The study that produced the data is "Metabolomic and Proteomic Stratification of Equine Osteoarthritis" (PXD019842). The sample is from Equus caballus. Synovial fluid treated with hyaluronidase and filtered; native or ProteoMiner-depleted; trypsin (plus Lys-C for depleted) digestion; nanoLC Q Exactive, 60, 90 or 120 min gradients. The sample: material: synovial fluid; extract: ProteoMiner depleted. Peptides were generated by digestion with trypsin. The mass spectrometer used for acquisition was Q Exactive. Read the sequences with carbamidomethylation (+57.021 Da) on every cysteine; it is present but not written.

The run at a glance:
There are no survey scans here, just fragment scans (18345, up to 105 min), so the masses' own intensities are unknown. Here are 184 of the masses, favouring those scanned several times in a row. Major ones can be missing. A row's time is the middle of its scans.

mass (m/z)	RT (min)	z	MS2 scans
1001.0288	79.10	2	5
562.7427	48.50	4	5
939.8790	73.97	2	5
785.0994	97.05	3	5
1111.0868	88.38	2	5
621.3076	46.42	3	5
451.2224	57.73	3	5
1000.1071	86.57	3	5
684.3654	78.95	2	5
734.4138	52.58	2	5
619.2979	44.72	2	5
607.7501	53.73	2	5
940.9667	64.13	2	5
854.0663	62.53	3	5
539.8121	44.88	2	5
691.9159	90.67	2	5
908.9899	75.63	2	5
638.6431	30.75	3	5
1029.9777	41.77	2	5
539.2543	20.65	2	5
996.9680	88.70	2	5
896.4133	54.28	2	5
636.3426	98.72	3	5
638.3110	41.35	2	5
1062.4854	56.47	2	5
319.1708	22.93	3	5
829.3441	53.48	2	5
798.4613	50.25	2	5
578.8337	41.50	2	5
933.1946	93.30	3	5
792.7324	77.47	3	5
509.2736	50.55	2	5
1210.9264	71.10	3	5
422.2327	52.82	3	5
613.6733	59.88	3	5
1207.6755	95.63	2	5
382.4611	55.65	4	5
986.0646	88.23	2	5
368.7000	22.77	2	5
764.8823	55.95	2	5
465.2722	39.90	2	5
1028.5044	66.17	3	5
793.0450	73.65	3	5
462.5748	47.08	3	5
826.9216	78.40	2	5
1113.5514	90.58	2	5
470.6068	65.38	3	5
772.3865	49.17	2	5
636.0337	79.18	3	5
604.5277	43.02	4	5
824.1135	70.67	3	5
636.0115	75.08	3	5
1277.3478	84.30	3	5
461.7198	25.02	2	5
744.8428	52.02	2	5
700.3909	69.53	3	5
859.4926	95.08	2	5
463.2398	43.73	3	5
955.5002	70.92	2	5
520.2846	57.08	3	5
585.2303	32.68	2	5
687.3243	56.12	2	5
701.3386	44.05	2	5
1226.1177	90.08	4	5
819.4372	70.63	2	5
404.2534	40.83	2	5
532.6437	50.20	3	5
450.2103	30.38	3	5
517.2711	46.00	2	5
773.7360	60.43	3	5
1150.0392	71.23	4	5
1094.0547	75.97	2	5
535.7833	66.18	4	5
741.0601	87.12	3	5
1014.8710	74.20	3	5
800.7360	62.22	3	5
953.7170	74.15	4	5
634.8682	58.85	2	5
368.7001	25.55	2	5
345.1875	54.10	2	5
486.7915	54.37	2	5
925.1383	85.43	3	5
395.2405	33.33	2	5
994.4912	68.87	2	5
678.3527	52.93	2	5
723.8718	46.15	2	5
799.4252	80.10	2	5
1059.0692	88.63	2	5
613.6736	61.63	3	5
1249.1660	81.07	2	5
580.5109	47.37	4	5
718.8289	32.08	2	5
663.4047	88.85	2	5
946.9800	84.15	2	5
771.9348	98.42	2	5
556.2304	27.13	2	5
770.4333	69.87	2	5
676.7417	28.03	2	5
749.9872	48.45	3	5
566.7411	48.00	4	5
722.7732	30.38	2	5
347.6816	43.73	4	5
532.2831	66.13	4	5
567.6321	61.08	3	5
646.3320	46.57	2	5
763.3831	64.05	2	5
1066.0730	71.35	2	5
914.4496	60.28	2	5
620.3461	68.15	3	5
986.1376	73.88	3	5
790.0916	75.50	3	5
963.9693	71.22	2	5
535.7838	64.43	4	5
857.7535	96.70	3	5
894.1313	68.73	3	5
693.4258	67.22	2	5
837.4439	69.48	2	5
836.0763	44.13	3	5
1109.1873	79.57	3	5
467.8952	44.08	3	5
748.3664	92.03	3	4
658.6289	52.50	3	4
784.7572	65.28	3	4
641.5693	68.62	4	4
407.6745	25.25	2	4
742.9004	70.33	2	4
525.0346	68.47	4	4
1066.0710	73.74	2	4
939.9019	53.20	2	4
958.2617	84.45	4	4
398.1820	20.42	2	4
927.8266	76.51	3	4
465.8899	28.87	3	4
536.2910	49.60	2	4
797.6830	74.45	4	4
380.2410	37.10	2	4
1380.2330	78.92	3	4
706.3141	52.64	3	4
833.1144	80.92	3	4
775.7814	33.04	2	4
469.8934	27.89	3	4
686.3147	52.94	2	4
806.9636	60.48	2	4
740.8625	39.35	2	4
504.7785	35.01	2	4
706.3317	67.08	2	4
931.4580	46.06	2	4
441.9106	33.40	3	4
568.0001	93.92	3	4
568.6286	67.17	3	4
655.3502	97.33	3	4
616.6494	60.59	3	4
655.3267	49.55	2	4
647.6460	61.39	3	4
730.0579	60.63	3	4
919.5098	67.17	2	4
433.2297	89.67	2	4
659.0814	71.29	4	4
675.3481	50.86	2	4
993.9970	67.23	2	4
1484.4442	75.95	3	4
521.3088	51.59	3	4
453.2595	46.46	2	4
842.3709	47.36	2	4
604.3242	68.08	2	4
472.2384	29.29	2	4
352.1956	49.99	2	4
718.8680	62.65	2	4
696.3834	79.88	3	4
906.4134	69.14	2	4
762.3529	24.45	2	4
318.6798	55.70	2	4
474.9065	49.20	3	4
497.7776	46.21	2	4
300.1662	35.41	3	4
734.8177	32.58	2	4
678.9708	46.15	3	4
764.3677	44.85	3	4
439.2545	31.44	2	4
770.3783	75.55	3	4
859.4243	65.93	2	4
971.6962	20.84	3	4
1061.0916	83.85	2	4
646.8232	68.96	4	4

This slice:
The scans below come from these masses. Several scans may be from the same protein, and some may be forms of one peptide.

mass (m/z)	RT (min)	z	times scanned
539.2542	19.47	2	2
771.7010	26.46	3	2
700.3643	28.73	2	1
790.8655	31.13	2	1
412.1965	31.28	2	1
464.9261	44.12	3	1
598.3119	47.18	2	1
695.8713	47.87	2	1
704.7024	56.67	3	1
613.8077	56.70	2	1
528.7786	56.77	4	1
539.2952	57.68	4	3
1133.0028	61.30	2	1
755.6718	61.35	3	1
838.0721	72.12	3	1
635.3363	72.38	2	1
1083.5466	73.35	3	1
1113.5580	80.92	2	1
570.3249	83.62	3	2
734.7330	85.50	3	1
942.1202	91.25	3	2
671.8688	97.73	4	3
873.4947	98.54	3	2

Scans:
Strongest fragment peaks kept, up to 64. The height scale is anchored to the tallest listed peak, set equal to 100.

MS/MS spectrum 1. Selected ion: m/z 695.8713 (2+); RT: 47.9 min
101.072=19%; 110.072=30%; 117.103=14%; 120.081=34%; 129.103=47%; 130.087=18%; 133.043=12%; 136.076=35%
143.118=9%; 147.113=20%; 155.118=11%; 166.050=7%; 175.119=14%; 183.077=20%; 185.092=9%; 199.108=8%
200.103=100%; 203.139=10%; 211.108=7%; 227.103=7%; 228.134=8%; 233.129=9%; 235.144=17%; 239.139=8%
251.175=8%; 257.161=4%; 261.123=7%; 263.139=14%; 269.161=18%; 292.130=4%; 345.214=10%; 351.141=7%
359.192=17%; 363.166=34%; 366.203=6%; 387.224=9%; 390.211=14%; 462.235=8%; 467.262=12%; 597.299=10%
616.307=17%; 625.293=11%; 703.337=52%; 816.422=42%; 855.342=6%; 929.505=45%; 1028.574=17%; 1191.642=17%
Ions assigned:
- 200.103: b2
- 703.337: y7
- 929.505: y9
- 816.422: y8
- 136.076: Imm-Y
- 363.166: b3
- 183.077: b2-17
- 101.072: Imm-Q
- 1028.574: y10
- 1191.642: y11
- 616.307: y6
- 235.144: int YV-28
- 175.119: y1
- 390.211: y4
- 263.139: int YV
- 185.092: int SP
- 462.235: b4
- 199.108: int PE-28
- 227.103: int PE
- 292.130: int QY
First choice: AQYVLISPEAGSR
Match confidence: very high, 99%
From: Phosphatidylinositol-glycan-specific phospholipase D (GPLD1, A0A9L0RLW0)

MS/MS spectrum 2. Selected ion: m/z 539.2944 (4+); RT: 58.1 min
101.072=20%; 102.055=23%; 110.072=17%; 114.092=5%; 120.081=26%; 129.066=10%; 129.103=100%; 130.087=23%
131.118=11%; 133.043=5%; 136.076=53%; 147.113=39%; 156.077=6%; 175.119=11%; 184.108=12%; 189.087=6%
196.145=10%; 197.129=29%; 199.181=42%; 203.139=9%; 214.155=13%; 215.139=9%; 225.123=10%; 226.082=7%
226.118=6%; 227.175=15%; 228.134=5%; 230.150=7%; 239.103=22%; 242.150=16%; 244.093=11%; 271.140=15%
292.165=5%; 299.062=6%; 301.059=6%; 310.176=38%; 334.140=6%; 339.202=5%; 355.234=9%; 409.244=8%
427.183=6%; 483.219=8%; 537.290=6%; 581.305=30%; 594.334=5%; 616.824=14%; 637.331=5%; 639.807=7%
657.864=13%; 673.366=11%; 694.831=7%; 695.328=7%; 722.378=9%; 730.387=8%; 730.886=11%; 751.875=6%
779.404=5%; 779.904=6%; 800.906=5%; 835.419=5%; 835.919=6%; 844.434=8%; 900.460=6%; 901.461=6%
Ions assigned:
- 129.103: y1-18
- 136.076: Imm-Y
- 199.181: a2
- 147.113: y1
- 310.176: y2
- 102.055: Imm-E
- 130.087: y1-17
- 101.072: Imm-Q
- 110.072: Imm-H
- 242.150: int GAI
- 227.175: b2
- 657.864: y11(2+)
- 355.234: b3
- 722.378: y12(2+)
- 409.244: y3
- 835.919: y14-17(2+) iso1
- 537.290: y8(2+)
- 779.904: y13(2+) iso1
- 900.460: y15(2+)
- 292.165: y2-18
- 779.404: y13(2+)
- 835.419: y14-17(2+)
First choice: ILQIENEGAIHREEIVYK
Match confidence: very high, 99%
From: C4a anaphylatoxin (LOC100059239, A0A9L0R7H5)

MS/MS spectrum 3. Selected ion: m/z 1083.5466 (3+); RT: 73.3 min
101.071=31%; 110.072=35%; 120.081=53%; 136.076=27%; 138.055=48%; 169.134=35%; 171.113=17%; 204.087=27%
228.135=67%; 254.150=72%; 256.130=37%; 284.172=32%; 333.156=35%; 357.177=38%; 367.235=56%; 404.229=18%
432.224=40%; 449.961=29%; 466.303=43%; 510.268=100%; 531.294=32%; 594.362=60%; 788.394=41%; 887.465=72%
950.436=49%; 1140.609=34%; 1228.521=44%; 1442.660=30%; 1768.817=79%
Ions assigned:
- 510.268: y4
- 1768.817: y15
- 254.150: int PVG
- 887.465: b9
- 228.135: int VQ
- 594.362: int PVGLVQ
- 367.235: int PVGL
- 120.081: Imm-F
- 950.436: y7
- 1228.521: y9
- 466.303: int PVGLV
- 788.394: b8
- 432.224: b5
- 357.177: int VQE
- 256.130: int PAS
- 110.072: Imm-H
- 333.156: int GFGA
- 1140.609: b12
- 284.172: y2
- 531.294: b6
- 101.071: Imm-Q
- 1442.660: y11
- 136.076: Imm-Y
- 404.229: a5
- 171.113: int AV
First choice: VGFGAVQEVPVGLVQPASATLYDYYNPEHK
Match confidence: high, 90%
From: C4a anaphylatoxin (LOC100059239, A0A9L0R7H5)

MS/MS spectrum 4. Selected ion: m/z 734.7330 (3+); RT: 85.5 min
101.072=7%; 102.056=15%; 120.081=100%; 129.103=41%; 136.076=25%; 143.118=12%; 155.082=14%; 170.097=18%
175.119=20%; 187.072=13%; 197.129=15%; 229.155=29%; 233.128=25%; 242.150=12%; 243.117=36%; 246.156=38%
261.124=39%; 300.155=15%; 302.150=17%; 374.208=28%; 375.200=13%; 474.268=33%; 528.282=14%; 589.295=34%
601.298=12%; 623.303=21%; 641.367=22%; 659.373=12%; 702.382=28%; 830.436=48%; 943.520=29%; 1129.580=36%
Ions assigned:
- 120.081: Imm-F
- 830.436: y7
- 261.124: b2
- 246.156: y2
- 1129.580: y10
- 589.295: y5
- 474.268: y4
- 943.520: y8
- 374.208: b3
- 702.382: y6
- 136.076: Imm-Y
- 233.128: a2
- 641.367: b6-18
- 175.119: y1
- 302.150: int PGF
- 300.155: int LGE
- 102.056: Imm-E
- 155.082: int PG
- 375.200: y3
- 187.072: int GE
- 242.150: int IQ
- 659.373: b6
- 601.298: int PGFLGE
- 101.072: Imm-Q
First choice: PYILTAPGFLGEIQLDVEAR
Match confidence: very high, 99%
From: C4a anaphylatoxin (LOC100059239, A0A9L0R7H5)

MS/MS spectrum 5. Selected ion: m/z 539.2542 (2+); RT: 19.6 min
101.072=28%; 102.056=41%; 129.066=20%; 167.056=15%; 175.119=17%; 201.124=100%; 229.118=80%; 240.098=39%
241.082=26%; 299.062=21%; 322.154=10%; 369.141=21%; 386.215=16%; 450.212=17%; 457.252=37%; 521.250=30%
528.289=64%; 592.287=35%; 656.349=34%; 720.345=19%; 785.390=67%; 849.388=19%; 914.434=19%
Ions assigned:
- 201.124: a2
- 229.118: b2
- 785.390: y7-64
- 528.289: y5-64
- 102.056: Imm-E
- 457.252: y4-64
- 592.287: y5
- 656.349: y6-64
- 521.250: y4
- 101.072: Imm-Q
- 720.345: y6
- 849.388: y7
- 914.434: y8-64
- 175.119: y1
- 450.212: y3
- 386.215: y3-64
- 322.154: y2
First choice: VEEQAAQM(+15.99)R
Match confidence: very high, 99%
From: Apolipoprotein E (APOE, F6VBP9)

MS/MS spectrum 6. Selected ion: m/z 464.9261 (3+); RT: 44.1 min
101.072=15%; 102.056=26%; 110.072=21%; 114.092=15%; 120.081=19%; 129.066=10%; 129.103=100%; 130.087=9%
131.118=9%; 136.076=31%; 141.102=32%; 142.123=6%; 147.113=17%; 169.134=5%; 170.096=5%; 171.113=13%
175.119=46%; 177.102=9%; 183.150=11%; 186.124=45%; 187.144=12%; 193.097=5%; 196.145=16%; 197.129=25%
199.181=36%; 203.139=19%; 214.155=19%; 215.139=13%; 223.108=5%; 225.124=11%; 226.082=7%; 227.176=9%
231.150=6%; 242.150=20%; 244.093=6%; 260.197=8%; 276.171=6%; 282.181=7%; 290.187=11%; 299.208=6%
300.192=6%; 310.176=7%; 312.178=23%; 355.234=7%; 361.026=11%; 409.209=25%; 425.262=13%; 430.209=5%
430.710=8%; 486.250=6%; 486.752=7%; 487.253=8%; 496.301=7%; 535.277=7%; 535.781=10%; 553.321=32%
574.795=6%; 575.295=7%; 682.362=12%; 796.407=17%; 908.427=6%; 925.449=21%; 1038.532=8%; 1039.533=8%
Ions assigned:
- 175.119: y1
- 199.181: a2
- 553.321: y5
- 102.056: Imm-E
- 312.178: y2
- 925.449: y8
- 110.072: Imm-H
- 242.150: int GAI
- 796.407: y7
- 101.072: Imm-Q
- 425.262: y3
- 682.362: y6
- 227.176: b2
- 1039.533: y9 iso1
- 1038.532: y9
- 575.295: y10-18(2+) iso1
- 496.301: y4
- 355.234: b3
- 574.795: y10-18(2+)
- 908.427: y8-17
First choice: ILQIENEGAIHR
Match confidence: very high, 99%
From: C4a anaphylatoxin (LOC100059239, A0A9L0R7H5)

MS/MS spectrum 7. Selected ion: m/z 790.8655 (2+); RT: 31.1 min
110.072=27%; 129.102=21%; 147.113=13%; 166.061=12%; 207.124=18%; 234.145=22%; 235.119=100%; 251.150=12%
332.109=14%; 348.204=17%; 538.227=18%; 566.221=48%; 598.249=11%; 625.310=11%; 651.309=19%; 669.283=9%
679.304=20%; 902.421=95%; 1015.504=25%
Ions assigned:
- 235.119: int PH
- 902.421: y8
- 566.221: b5
- 110.072: Imm-H
- 1015.504: y9
- 234.145: y2
- 129.102: y1-18
- 679.304: b6
- 651.309: a6
- 207.124: int PH-28
- 538.227: a5
- 348.204: int PHL
- 332.109: b3
- 147.113: y1
- 251.150: int HL
- 625.310: y11(2+)
- 598.249: int PEENQ
- 669.283: int PEENQA
First choice: TDDPHLPEENQASK
Match confidence: high, 90%
From: Complement C5 (C5, A0A9L0RMF3)

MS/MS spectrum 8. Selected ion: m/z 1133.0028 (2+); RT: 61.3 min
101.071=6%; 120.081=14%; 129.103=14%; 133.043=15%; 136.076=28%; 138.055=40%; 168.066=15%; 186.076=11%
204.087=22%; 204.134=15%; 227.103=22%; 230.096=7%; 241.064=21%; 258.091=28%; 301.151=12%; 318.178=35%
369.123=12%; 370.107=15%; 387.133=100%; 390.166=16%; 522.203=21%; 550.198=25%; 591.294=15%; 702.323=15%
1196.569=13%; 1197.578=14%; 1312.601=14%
Ions assigned:
- 387.133: b3
- 318.178: y3
- 136.076: Imm-Y
- 258.091: b2
- 550.198: b4
- 227.103: int PE
- 522.203: a4
- 390.166: int PEY
- 133.043: a1
- 591.294: y5
- 204.134: y2
- 702.323: y6-17
- 1197.578: y11 iso1
- 129.103: y1-18
- 120.081: Imm-F
- 1196.569: y11
- 369.123: b3-18
- 301.151: y3-17
- 230.096: a2
- 101.071: Imm-Q
First choice: CPEYYQLDGSSFVQCINGK
Match confidence: high, 90%
From: Complement factor H (CFH, F7E3H8)

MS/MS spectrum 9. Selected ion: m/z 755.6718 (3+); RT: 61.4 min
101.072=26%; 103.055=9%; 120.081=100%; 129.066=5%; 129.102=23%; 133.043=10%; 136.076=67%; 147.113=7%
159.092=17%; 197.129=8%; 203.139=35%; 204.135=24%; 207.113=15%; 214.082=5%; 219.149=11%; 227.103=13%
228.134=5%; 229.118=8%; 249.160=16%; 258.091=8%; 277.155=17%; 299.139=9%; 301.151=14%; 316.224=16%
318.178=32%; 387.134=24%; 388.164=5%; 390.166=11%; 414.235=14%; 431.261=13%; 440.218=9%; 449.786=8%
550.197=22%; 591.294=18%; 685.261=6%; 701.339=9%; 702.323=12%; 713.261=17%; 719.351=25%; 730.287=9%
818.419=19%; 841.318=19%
Same neutral mass as scan 8, in a different charge state and at about the same time. Recurring here: that scan's b2, b3, b4, y2, y3 and y5.
Ions assigned:
- 120.081: Imm-F
- 136.076: Imm-Y
- 318.178: y3
- 101.072: Imm-Q
- 719.351: y6
- 204.135: y2
- 387.134: b3
- 129.102: y1-18
- 550.197: b4
- 841.318: b6
- 818.419: y7
- 591.294: y5
- 713.261: b5
- 414.235: y4-17
- 301.151: y3-17
- 431.261: y4
- 227.103: int PE
- 702.323: y6-17
- 390.166: int PEY
- 133.043: a1
- 258.091: b2
- 229.118: int LD
- 147.113: y1
- 685.261: a5
- 388.164: int VQC
- 228.134: int VQ
First choice: CPEYYQLDGSSFVQCINGK
Match confidence: very high, 99%
From: Complement factor H (CFH, F7E3H8)

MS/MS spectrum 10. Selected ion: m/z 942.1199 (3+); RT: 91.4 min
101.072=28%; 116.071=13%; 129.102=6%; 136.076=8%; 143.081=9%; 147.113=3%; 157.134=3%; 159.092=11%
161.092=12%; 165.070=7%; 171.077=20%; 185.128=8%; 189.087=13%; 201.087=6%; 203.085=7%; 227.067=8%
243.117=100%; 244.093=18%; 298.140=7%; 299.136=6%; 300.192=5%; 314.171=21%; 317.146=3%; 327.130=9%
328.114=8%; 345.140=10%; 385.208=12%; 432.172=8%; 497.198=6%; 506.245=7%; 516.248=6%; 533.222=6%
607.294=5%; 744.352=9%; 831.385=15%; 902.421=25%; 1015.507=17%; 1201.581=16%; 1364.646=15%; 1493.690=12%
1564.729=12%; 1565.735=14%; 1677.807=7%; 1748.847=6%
Ions assigned:
- 101.072: Imm-Q
- 902.421: y8
- 314.171: int ALE
- 171.077: b2-18
- 244.093: int QD
- 1015.507: y9
- 1201.581: y10
- 1364.646: y11
- 831.385: y7
- 1565.735: y13 iso1
- 189.087: b2
- 161.092: a2
- 1493.690: y12
- 385.208: int ALEA
- 1564.729: y13
- 159.092: Imm-W
- 345.140: int TQD
- 327.130: int TQD-18
- 744.352: y6
- 185.128: int AL
- 136.076: Imm-Y
- 432.172: b4
- 203.085: int MA
- 1677.807: y14
- 506.245: y4
- 533.222: b5
- 299.136: b3-18
- 1748.847: y15
- 201.087: int EA
- 129.102: y1-18
- 607.294: y5
- 147.113: y1
- 317.146: b3
- 157.134: int AL-28
First choice: STQDTVMALEALAEYWIASHTTEEK
Match confidence: very high, 99%
From: C4a anaphylatoxin (LOC100059239, A0A9L0R7H5)

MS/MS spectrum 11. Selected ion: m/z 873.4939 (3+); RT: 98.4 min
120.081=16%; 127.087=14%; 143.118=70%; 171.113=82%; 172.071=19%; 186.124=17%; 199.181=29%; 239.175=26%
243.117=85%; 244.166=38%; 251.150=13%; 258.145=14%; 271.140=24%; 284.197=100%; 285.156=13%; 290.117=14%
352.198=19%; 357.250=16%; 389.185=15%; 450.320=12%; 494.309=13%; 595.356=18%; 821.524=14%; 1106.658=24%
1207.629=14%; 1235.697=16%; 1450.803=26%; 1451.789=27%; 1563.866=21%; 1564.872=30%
Ions assigned:
- 284.197: b3
- 171.113: b2
- 143.118: a2
- 244.166: y2
- 1564.872: y14 iso1
- 1450.803: y13
- 271.140: int GNV
- 1106.658: y10
- 1563.866: y14
- 352.198: int LTH
- 172.071: int GN
- 595.356: y5
- 1235.697: y11
- 357.250: y3
- 389.185: int VMSA
- 258.145: int SAV
- 290.117: int MSA
- 821.524: y7
- 494.309: y4
- 251.150: int HL
- 285.156: int IGN
First choice: GLLIGNVMSAVLSQEGIDILTHLPK
Match confidence: high, 90%
From: Complement C5 (C5, A0A9L0RMF3)

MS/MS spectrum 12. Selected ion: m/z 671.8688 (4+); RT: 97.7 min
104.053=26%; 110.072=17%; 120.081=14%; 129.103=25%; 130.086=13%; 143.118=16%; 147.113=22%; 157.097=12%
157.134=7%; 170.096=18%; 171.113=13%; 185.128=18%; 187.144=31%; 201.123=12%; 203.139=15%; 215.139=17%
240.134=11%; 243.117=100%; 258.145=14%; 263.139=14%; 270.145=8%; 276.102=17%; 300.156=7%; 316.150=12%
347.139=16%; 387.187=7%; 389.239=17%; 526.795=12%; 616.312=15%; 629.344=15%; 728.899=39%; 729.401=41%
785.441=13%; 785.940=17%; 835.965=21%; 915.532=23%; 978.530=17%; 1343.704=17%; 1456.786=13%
Ions assigned:
- 729.401: b8
- 728.899: y13(2+)
- 187.144: int TL-28
- 104.053: Imm-M
- 129.103: a2
- 915.532: y8
- 147.113: y1
- 835.965: y15(2+)
- 185.128: int AI
- 110.072: Imm-H
- 1343.704: y12
- 215.139: int TL
- 276.102: int SGM
- 785.940: y14(2+) iso1
- 978.530: y18(2+)
- 389.239: y3
- 347.139: int SGMA
- 143.118: int GL-28
- 616.312: b7
- 120.081: Imm-F
- 258.145: y2-18
- 171.113: int GL
- 130.086: y1-17
- 785.441: y14(2+)
- 1456.786: y13
- 526.795: y9(2+)
- 201.123: int LS
- 157.097: b2
- 316.150: int DVT
- 157.134: int AI-28
- 387.187: int ADVT
- 300.156: int IAD
First choice: VGLSGMAIADVTLLSGFHALRADLEK
Match confidence: high, 90%
From: C4a anaphylatoxin (LOC100059239, A0A9L0R7H5)

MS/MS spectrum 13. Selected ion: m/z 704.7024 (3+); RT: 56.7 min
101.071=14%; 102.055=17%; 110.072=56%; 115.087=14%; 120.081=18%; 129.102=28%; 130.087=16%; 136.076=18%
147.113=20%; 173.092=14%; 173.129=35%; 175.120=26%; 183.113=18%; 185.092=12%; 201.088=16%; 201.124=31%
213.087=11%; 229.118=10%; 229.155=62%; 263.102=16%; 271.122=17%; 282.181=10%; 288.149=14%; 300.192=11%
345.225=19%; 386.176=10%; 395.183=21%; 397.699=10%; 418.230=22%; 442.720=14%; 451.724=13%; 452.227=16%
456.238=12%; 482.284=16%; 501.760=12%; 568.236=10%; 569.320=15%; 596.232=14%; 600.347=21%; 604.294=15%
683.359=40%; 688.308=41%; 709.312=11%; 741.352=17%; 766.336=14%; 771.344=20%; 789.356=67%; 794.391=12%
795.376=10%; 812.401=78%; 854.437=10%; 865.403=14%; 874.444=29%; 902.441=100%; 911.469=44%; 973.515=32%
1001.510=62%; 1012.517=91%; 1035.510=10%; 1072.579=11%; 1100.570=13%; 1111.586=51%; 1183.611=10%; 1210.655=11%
Ions assigned:
- 902.441: b8
- 1012.517: y9
- 812.401: y7
- 789.356: b7
- 1001.510: b9
- 110.072: Imm-H
- 1111.586: y10
- 911.469: y8
- 688.308: b6
- 683.359: y6
- 173.129: int VT-28
- 973.515: a9
- 201.124: int VT
- 874.444: a8
- 175.120: y1
- 395.183: b7(2+)
- 771.344: b7-18
- 345.225: y3
- 183.113: int VT-18
- 271.122: b2-17
- 102.055: Imm-E
- 482.284: y4
- 569.320: y5
- 442.720: b8-18(2+)
- 288.149: b2
- 1100.570: b10
- 451.724: b8(2+)
- 794.391: y7-18
- 185.092: int PS
- 456.238: y8(2+)
- 1072.579: a10
- 1210.655: y11
- 300.192: int VVT
- 1183.611: b11-18
- 386.176: b7-18(2+)
- 282.181: int VVT-18
- 397.699: y7-18(2+)
- 795.376: y7-17
- 229.118: int VE
First choice: MRPSTDTLVVTVENSHGLR
Match confidence: very high, 99%
From: C4a anaphylatoxin (LOC100059239, A0A9L0R7H5)
Another precursor seems to contribute: AEEEHLGVLGPQLHADVGDK, 3+, precursor 705.36. Ions: y1 147.113, b2 201.088, y4 418.230, b5 596.232, y6 604.294, b6 709.312, y7 741.352, b7 766.336, y8 854.437, b8 865.403, b10 1035.510

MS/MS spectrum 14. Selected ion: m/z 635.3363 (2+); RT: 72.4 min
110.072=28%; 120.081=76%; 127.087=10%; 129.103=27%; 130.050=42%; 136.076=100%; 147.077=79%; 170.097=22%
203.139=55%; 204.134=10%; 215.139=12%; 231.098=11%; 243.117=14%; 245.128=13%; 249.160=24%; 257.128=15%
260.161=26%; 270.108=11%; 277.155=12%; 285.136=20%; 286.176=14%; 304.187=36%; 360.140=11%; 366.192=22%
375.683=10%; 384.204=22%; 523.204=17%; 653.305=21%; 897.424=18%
Ions assigned:
- 147.077: y1
- 120.081: Imm-F
- 130.050: y1-17
- 110.072: Imm-H
- 260.161: y2
- 384.204: b3
- 366.192: b3-18
- 653.305: b6
- 285.136: b2
- 897.424: b8
- 245.128: int PF
- 270.108: int PGD
- 375.683: b7(2+)
First choice: HFVPGDPFLLQ
Match confidence: very high, 99%
From: C4a anaphylatoxin (LOC100059239, A0A9L0R7H5)

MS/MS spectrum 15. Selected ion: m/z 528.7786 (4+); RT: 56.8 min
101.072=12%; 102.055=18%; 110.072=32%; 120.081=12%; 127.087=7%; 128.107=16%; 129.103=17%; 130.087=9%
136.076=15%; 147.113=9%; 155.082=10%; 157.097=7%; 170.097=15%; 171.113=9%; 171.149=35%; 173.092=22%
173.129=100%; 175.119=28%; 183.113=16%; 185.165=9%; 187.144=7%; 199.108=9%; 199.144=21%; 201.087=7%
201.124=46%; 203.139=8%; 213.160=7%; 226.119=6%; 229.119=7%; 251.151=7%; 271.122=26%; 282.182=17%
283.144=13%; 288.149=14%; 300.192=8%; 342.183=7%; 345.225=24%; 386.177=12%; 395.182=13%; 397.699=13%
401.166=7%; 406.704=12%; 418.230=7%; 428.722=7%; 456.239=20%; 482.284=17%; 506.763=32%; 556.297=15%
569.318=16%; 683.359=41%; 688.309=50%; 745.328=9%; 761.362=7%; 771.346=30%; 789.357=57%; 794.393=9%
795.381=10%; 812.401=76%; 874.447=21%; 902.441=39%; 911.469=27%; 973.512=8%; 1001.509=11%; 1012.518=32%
The same neutral mass as scan 13, in a different charge state and at about the same time. The peaks in common include that scan's y3, y4, y5, y6, y7, y8, y8(2+) and y9.
Ions assigned:
- 173.129: int VT-28
- 812.401: y7
- 789.357: b7
- 688.309: b6
- 201.124: int VT
- 683.359: y6
- 902.441: b8
- 171.149: int VV-28
- 506.763: y9(2+)
- 110.072: Imm-H
- 1012.518: y9
- 771.346: b7-18
- 175.119: y1
- 911.469: y8
- 271.122: b2-17
- 345.225: y3
- 874.447: a8
- 199.144: int VV
- 456.239: y8(2+)
- 102.055: Imm-E
- 482.284: y4
- 282.182: int VVT-18
- 569.318: y5
- 183.113: int VT-18
- 556.297: y10(2+)
- 288.149: b2
- 395.182: b7(2+)
- 397.699: y7-18(2+)
- 406.704: y7(2+)
- 386.177: b7-18(2+)
- 1001.509: b9
- 795.381: y7-17
- 171.113: int GL
- 794.393: y7-18
- 185.165: int LV-28
- 973.512: a9
- 300.192: int VVT
- 761.362: a7
- 229.119: int VE
- 213.160: int LV
- 342.183: y6(2+)
- 401.166: int PSTD
First choice: MRPSTDTLVVTVENSHGLR
Match confidence: very high, 99%
From: C4a anaphylatoxin (LOC100059239, A0A9L0R7H5)

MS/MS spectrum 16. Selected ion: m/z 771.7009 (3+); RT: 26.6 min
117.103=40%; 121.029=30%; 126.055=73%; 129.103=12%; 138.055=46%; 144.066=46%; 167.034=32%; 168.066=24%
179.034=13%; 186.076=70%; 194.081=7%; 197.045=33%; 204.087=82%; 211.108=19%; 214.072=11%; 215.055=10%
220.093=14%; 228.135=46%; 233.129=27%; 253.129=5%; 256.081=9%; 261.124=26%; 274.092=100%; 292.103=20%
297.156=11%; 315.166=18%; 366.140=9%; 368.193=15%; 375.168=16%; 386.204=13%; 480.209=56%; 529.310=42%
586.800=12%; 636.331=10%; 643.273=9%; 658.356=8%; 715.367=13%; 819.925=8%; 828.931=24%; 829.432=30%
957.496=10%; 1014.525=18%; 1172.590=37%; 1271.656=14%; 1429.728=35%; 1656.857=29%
Ions assigned:
- 274.092: NeuAc-H2O
- 204.087: HexNAc
- 186.076: HexNAc-H2O
- 228.135: b2
- 138.055: HexNAc fragment
- 144.066: HexNAc fragment
- 529.310: y4
- 1172.590: y11
- 1429.728: y14
- 829.432: Y0(2+) iso1
- 1656.857: Y0
- 828.931: Y0(2+)
- 168.066: HexNAc-2H2O
- 292.103: NeuAc
- 211.108: b2-17
- 1014.525: y9
- 315.166: b3
- 368.193: b4-18
- 1271.656: y12
- 715.367: y14(2+)
- 386.204: b4
- 586.800: y11(2+)
- 129.103: y1-18
- 297.156: b3-18
- 957.496: y8
- 636.331: y12(2+)
- 366.140: HexHexNAc
- 658.356: y5
First choice: VQSAVGTGPTTEPREK, carrying O-linked sugar of composition HexNAc1Hex1NeuAc1 (+656.228 Da) at an undetermined site
Match confidence: high, 90%
From: Apolipoprotein E (APOE, F6VBP9)

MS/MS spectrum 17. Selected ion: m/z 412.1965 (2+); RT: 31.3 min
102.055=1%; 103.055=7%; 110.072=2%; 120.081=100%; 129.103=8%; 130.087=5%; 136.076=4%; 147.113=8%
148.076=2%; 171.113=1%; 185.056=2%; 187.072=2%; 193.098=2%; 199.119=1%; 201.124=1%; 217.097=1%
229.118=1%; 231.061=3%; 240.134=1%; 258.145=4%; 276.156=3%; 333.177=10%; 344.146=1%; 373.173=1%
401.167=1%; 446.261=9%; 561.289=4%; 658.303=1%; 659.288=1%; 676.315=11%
Ions assigned:
- 120.081: Imm-F
- 676.315: y6
- 333.177: y3
- 129.103: y1-18
- 147.113: y1
- 130.087: y1-17
- 561.289: y5
- 231.061: int DD
- 187.072: int DA
- 658.303: y6-18
- 229.118: int DI
- 201.124: y2-17
- 659.288: y6-17
- 344.146: int DID
First choice: FDIDDAK
Match confidence: high, 95%
From: Multiple inositol polyphosphate phosphatase 1 (MINPP1, A0A9L0TIY7)

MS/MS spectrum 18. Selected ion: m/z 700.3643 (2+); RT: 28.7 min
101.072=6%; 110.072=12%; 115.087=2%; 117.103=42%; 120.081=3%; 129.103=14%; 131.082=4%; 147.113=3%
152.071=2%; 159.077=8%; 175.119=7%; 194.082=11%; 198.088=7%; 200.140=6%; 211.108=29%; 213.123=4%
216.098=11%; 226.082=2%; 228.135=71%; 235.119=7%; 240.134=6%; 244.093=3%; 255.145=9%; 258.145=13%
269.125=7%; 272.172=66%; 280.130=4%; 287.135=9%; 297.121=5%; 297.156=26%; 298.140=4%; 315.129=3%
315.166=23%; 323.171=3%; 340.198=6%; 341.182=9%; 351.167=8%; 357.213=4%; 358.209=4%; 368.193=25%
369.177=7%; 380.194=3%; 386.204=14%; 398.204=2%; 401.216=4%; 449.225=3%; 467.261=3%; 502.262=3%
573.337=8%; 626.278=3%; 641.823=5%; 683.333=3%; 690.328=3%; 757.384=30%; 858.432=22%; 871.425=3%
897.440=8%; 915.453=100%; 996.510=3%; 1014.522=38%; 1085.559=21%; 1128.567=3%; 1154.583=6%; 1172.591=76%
Ions assigned:
- 915.453: y9
- 1172.591: y12
- 228.135: b2
- 272.172: y2
- 1014.522: y10
- 757.384: y7
- 211.108: b2-17
- 297.156: b3-18
- 368.193: b4-18
- 315.166: b3
- 858.432: y8
- 1085.559: y11
- 386.204: b4
- 258.145: int SAV
- 216.098: int QS
- 287.135: int QSA
- 255.145: y2-17
- 159.077: int SA
- 897.440: y9-18
- 175.119: y1
- 198.088: int QS-18
- 269.125: int QSA-18
- 369.177: b4-17
- 101.072: Imm-Q
- 240.134: int SAV-18
- 1154.583: y12-18
- 200.140: a2
- 641.823: y13-18(2+)
- 401.216: y3
- 358.209: a4
- 298.140: b3-17
- 131.082: int SA-28
- 467.261: b5-18
- 449.225: y9-18(2+)
- 996.510: y10-18
- 502.262: y4
- 683.333: b8-17
First choice: VQSAVGTGPTTEPR
Match confidence: very high, 99%
From: Apolipoprotein E (APOE, F6VBP9)

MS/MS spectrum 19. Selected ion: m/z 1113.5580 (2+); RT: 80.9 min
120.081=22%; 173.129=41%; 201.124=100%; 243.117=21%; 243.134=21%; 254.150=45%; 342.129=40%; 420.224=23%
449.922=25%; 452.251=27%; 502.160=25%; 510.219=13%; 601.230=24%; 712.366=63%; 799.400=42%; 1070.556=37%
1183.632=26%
Ions assigned:
- 201.124: b2
- 712.366: y6
- 799.400: y7
- 173.129: a2
- 342.129: int PED
- 1070.556: y10
- 452.251: y4
- 1183.632: y11
- 502.160: int PEDC
- 601.230: int PEDCV
- 120.081: Imm-F
- 243.134: int LE
First choice: SLLEPEDCVISALSPYFGTK
Match confidence: high, 90%
From: Multiple inositol polyphosphate phosphatase 1 (MINPP1, A0A9L0TIY7)

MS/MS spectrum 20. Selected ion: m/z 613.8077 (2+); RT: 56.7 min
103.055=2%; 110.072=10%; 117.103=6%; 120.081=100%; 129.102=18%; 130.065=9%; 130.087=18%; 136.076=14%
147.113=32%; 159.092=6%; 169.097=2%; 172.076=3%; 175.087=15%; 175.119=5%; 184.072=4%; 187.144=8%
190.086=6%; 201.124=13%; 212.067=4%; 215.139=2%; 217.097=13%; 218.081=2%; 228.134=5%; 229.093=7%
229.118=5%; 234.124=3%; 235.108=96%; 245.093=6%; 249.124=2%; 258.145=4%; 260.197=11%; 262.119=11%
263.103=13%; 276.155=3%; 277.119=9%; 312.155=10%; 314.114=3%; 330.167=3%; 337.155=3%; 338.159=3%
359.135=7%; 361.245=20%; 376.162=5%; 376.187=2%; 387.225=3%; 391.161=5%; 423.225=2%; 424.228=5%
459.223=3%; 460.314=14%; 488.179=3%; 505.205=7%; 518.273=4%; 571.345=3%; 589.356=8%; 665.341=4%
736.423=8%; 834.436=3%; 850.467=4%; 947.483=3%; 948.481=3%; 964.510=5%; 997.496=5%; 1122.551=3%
Ions assigned:
- 120.081: Imm-F
- 235.108: a2
- 147.113: y1
- 361.245: y3
- 130.087: y1-17
- 129.102: y1-18
- 460.314: y4
- 201.124: int VT
- 263.103: b2
- 260.197: y2
- 262.119: int FN
- 312.155: int EVT-18
- 277.119: int FE
- 589.356: y5
- 736.423: y6
- 187.144: int TI-28
- 229.093: int NN
- 359.135: b3-18
- 505.205: int NNFE
- 245.093: b2-18
- 376.162: int FNN
- 964.510: y8
- 229.118: int EV
- 391.161: int NFE
- 850.467: y7
- 234.124: int FN-28
- 948.481: y8-17 iso1
- 947.483: y8-17
- 571.345: y5-18
- 330.167: int EVT
- 376.187: int FEV
- 249.124: int FE-28
- 215.139: int TI
First choice: DFNNFEVTIK
Match confidence: very high, 99%
From: Complement C5 (C5, A0A9L0RMF3)

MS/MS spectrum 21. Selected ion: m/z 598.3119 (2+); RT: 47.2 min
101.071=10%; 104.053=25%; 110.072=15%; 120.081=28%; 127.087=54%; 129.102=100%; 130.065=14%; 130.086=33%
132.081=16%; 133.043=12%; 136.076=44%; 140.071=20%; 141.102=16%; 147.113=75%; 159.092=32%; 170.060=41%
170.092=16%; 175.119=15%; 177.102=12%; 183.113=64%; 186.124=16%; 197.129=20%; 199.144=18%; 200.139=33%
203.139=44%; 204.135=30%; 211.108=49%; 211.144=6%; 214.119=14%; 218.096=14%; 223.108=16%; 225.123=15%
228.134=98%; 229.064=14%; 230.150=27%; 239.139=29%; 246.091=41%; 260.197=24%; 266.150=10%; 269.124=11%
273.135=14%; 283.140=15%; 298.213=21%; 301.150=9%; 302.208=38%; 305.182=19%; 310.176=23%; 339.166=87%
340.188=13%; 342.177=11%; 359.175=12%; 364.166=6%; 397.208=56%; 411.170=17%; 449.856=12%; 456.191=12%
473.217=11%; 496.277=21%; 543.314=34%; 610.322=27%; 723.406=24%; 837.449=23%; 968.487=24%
Ions assigned:
- 129.102: y1-18
- 228.134: b2
- 147.113: y1
- 397.208: y3
- 211.108: b2-17
- 136.076: Imm-Y
- 200.139: a2
- 130.086: y1-17
- 610.322: y5
- 104.053: Imm-M
- 968.487: y8
- 723.406: y6
- 310.176: y2
- 837.449: y7
- 496.277: y4
- 283.140: int NVS-18
- 359.175: b3
- 456.191: b4-17
- 342.177: int NIN
- 473.217: b4
- 301.150: int NVS
First choice: LNMNINVSYK
Match confidence: very high, 99%
From: Complement C5 (C5, A0A9L0RMF3)

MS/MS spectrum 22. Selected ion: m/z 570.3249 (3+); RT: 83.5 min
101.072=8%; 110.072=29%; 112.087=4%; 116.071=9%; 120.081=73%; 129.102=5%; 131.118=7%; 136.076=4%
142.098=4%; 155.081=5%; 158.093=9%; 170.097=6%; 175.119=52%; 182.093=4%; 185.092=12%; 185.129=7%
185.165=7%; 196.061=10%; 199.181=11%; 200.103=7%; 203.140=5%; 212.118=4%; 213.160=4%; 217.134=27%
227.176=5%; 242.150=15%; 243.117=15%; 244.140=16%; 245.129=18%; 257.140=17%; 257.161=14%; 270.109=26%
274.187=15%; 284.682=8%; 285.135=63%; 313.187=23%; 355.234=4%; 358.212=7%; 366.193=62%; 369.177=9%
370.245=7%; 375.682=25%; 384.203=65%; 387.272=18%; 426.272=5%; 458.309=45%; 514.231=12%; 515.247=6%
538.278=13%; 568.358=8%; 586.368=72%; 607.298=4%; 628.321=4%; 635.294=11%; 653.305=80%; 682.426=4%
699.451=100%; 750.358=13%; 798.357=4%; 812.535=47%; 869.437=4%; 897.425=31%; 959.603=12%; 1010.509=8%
Against scan 14, the neutral mass is about 439.29 Da heavier. The peaks in common include scan 14's b2, b3, b6, b7(2+) and b8. Shifted by that mass: scan 14's y1 to 586.368 (y5 here), y2 to 699.451 (y6 here).
Ions assigned:
- 699.451: y6
- 653.305: b6
- 120.081: Imm-F
- 586.368: y5
- 384.203: b3
- 285.135: b2
- 366.193: b3-18
- 175.119: y1
- 812.535: y7
- 458.309: y4
- 897.425: b8
- 110.072: Imm-H
- 217.134: int PF-28
- 270.109: int PGD
- 375.682: b7(2+)
- 313.187: int LQA
- 245.129: int PF
- 387.272: y3
- 257.140: a2
- 274.187: y2
- 242.150: int LQ
- 257.161: y2-17
- 538.278: b5
- 750.358: b7
- 959.603: y8
- 514.231: int PGDPF
- 635.294: b6-18
- 199.181: int LL-28
- 369.177: int VPGD
- 158.093: y1-17
- 101.072: Imm-Q
- 1010.509: b9
- 185.129: int AL
- 358.212: int PFL
- 200.103: int QA
- 185.165: int LV-28
- 370.245: y3-17
- 426.272: int LLQA
- 227.176: int LL
- 155.081: int PG
- 213.160: int LV
- 869.437: a8
- 112.087: Imm-R-17
- 355.234: int LLQ
- 682.426: y6-17
First choice: HFVPGDPFLLQALVR
Match confidence: very high, 99%
From: C4a anaphylatoxin (LOC100059239, A0A9L0R7H5)

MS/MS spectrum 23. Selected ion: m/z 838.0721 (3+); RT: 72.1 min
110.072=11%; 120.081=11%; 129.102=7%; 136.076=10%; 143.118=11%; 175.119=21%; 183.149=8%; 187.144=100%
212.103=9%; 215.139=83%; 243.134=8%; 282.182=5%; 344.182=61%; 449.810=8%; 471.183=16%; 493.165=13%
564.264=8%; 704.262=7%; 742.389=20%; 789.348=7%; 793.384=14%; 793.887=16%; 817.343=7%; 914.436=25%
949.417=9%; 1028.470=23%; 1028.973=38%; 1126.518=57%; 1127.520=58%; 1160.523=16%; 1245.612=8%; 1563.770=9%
Ions assigned:
- 187.144: a2
- 215.139: b2
- 344.182: b3
- 1127.520: y10 iso1
- 1126.518: y10
- 1028.973: y19(2+) iso1
- 914.436: y8
- 1028.470: y19(2+)
- 175.119: y1
- 742.389: y6
- 1160.523: b11
- 493.165: int PGNSD(+21.98)
- 120.081: Imm-F
- 949.417: b9
- 1563.770: y14
- 212.103: int PN
- 243.134: int LE
First choice: TLEIPGNSDPNIIPDGDFSSFVR and a sodium ion in place of a proton (+21.982 Da), position not fixed by the fragments
Match confidence: low, 40%
Other possibilities: anything else [low, 60%]
From: C4a anaphylatoxin (LOC100059239, A0A9L0R7H5), if the peptide is right

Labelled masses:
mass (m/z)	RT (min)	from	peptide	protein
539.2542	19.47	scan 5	VEEQAAQM(+15.99)R	APOE
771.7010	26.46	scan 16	VQSAVGTGPTTEPREK with O-linked sugar of composition HexNAc1Hex1NeuAc1 (+656.228 Da); the site is not settled	APOE
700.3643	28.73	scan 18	VQSAVGTGPTTEPR	APOE
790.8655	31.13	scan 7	TDDPHLPEENQASK	Complement C5 (A0A9L0RMF3)
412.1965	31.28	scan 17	FDIDDAK	MINPP1
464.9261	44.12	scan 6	ILQIENEGAIHR	C4a anaphylatoxin (A0A9L0R7H5)
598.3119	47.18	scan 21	LNMNINVSYK	Complement C5 (A0A9L0RMF3)
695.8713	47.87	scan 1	AQYVLISPEAGSR	GPLD1
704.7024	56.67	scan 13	MRPSTDTLVVTVENSHGLR	C4a anaphylatoxin (A0A9L0R7H5)
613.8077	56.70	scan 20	DFNNFEVTIK	Complement C5 (A0A9L0RMF3)
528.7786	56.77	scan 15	MRPSTDTLVVTVENSHGLR	C4a anaphylatoxin (A0A9L0R7H5)
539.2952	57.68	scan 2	ILQIENEGAIHREEIVYK	C4a anaphylatoxin (A0A9L0R7H5)
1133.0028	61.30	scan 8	CPEYYQLDGSSFVQCINGK	CFH
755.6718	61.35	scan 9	CPEYYQLDGSSFVQCINGK	CFH
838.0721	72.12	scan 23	TLEIPGNSDPNIIPDGDFSSFVR and a sodium ion in place of a proton (+21.982 Da), position not fixed by the fragments (only a guess)	C4a anaphylatoxin (A0A9L0R7H5), if the peptide is right
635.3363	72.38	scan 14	HFVPGDPFLLQ	C4a anaphylatoxin (A0A9L0R7H5)
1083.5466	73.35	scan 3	VGFGAVQEVPVGLVQPASATLYDYYNPEHK	C4a anaphylatoxin (A0A9L0R7H5)
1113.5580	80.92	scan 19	SLLEPEDCVISALSPYFGTK	MINPP1
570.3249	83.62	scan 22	HFVPGDPFLLQALVR	C4a anaphylatoxin (A0A9L0R7H5)
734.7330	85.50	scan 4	PYILTAPGFLGEIQLDVEAR	C4a anaphylatoxin (A0A9L0R7H5)
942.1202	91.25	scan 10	STQDTVMALEALAEYWIASHTTEEK	C4a anaphylatoxin (A0A9L0R7H5)
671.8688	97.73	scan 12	VGLSGMAIADVTLLSGFHALRADLEK	C4a anaphylatoxin (A0A9L0R7H5)
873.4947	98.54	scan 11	GLLIGNVMSAVLSQEGIDILTHLPK	Complement C5 (A0A9L0RMF3)

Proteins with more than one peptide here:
- Scans 2, 3, 4, 6, 10, 12, 13, 14, 15 and 22: 9 peptides of C4a anaphylatoxin (LOC100059239, A0A9L0R7H5). These scans cover residues 167-185, 250-269, 377-391, 930-947, 1301-1325, 1478-1503 and 1536-1565 of its 1744 residues. Scan 23 may belong here too.
- Scans 5, 16 and 18: 3 peptides of Apolipoprotein E (APOE, F6VBP9). These scans cover residues 247-255 and 287-302 of its 303 residues.
- Scans 7, 11, 20 and 21: 4 peptides of Complement C5 (C5, A0A9L0RMF3). These scans cover residues 242-251, 437-450, 981-1005 and 1309-1318 of its 1679 residues.
- Scans 17 and 19: 2 peptides of Multiple inositol polyphosphate phosphatase 1 (MINPP1, A0A9L0TIY7). These scans cover residues 32-51 and 306-312 of its 559 residues.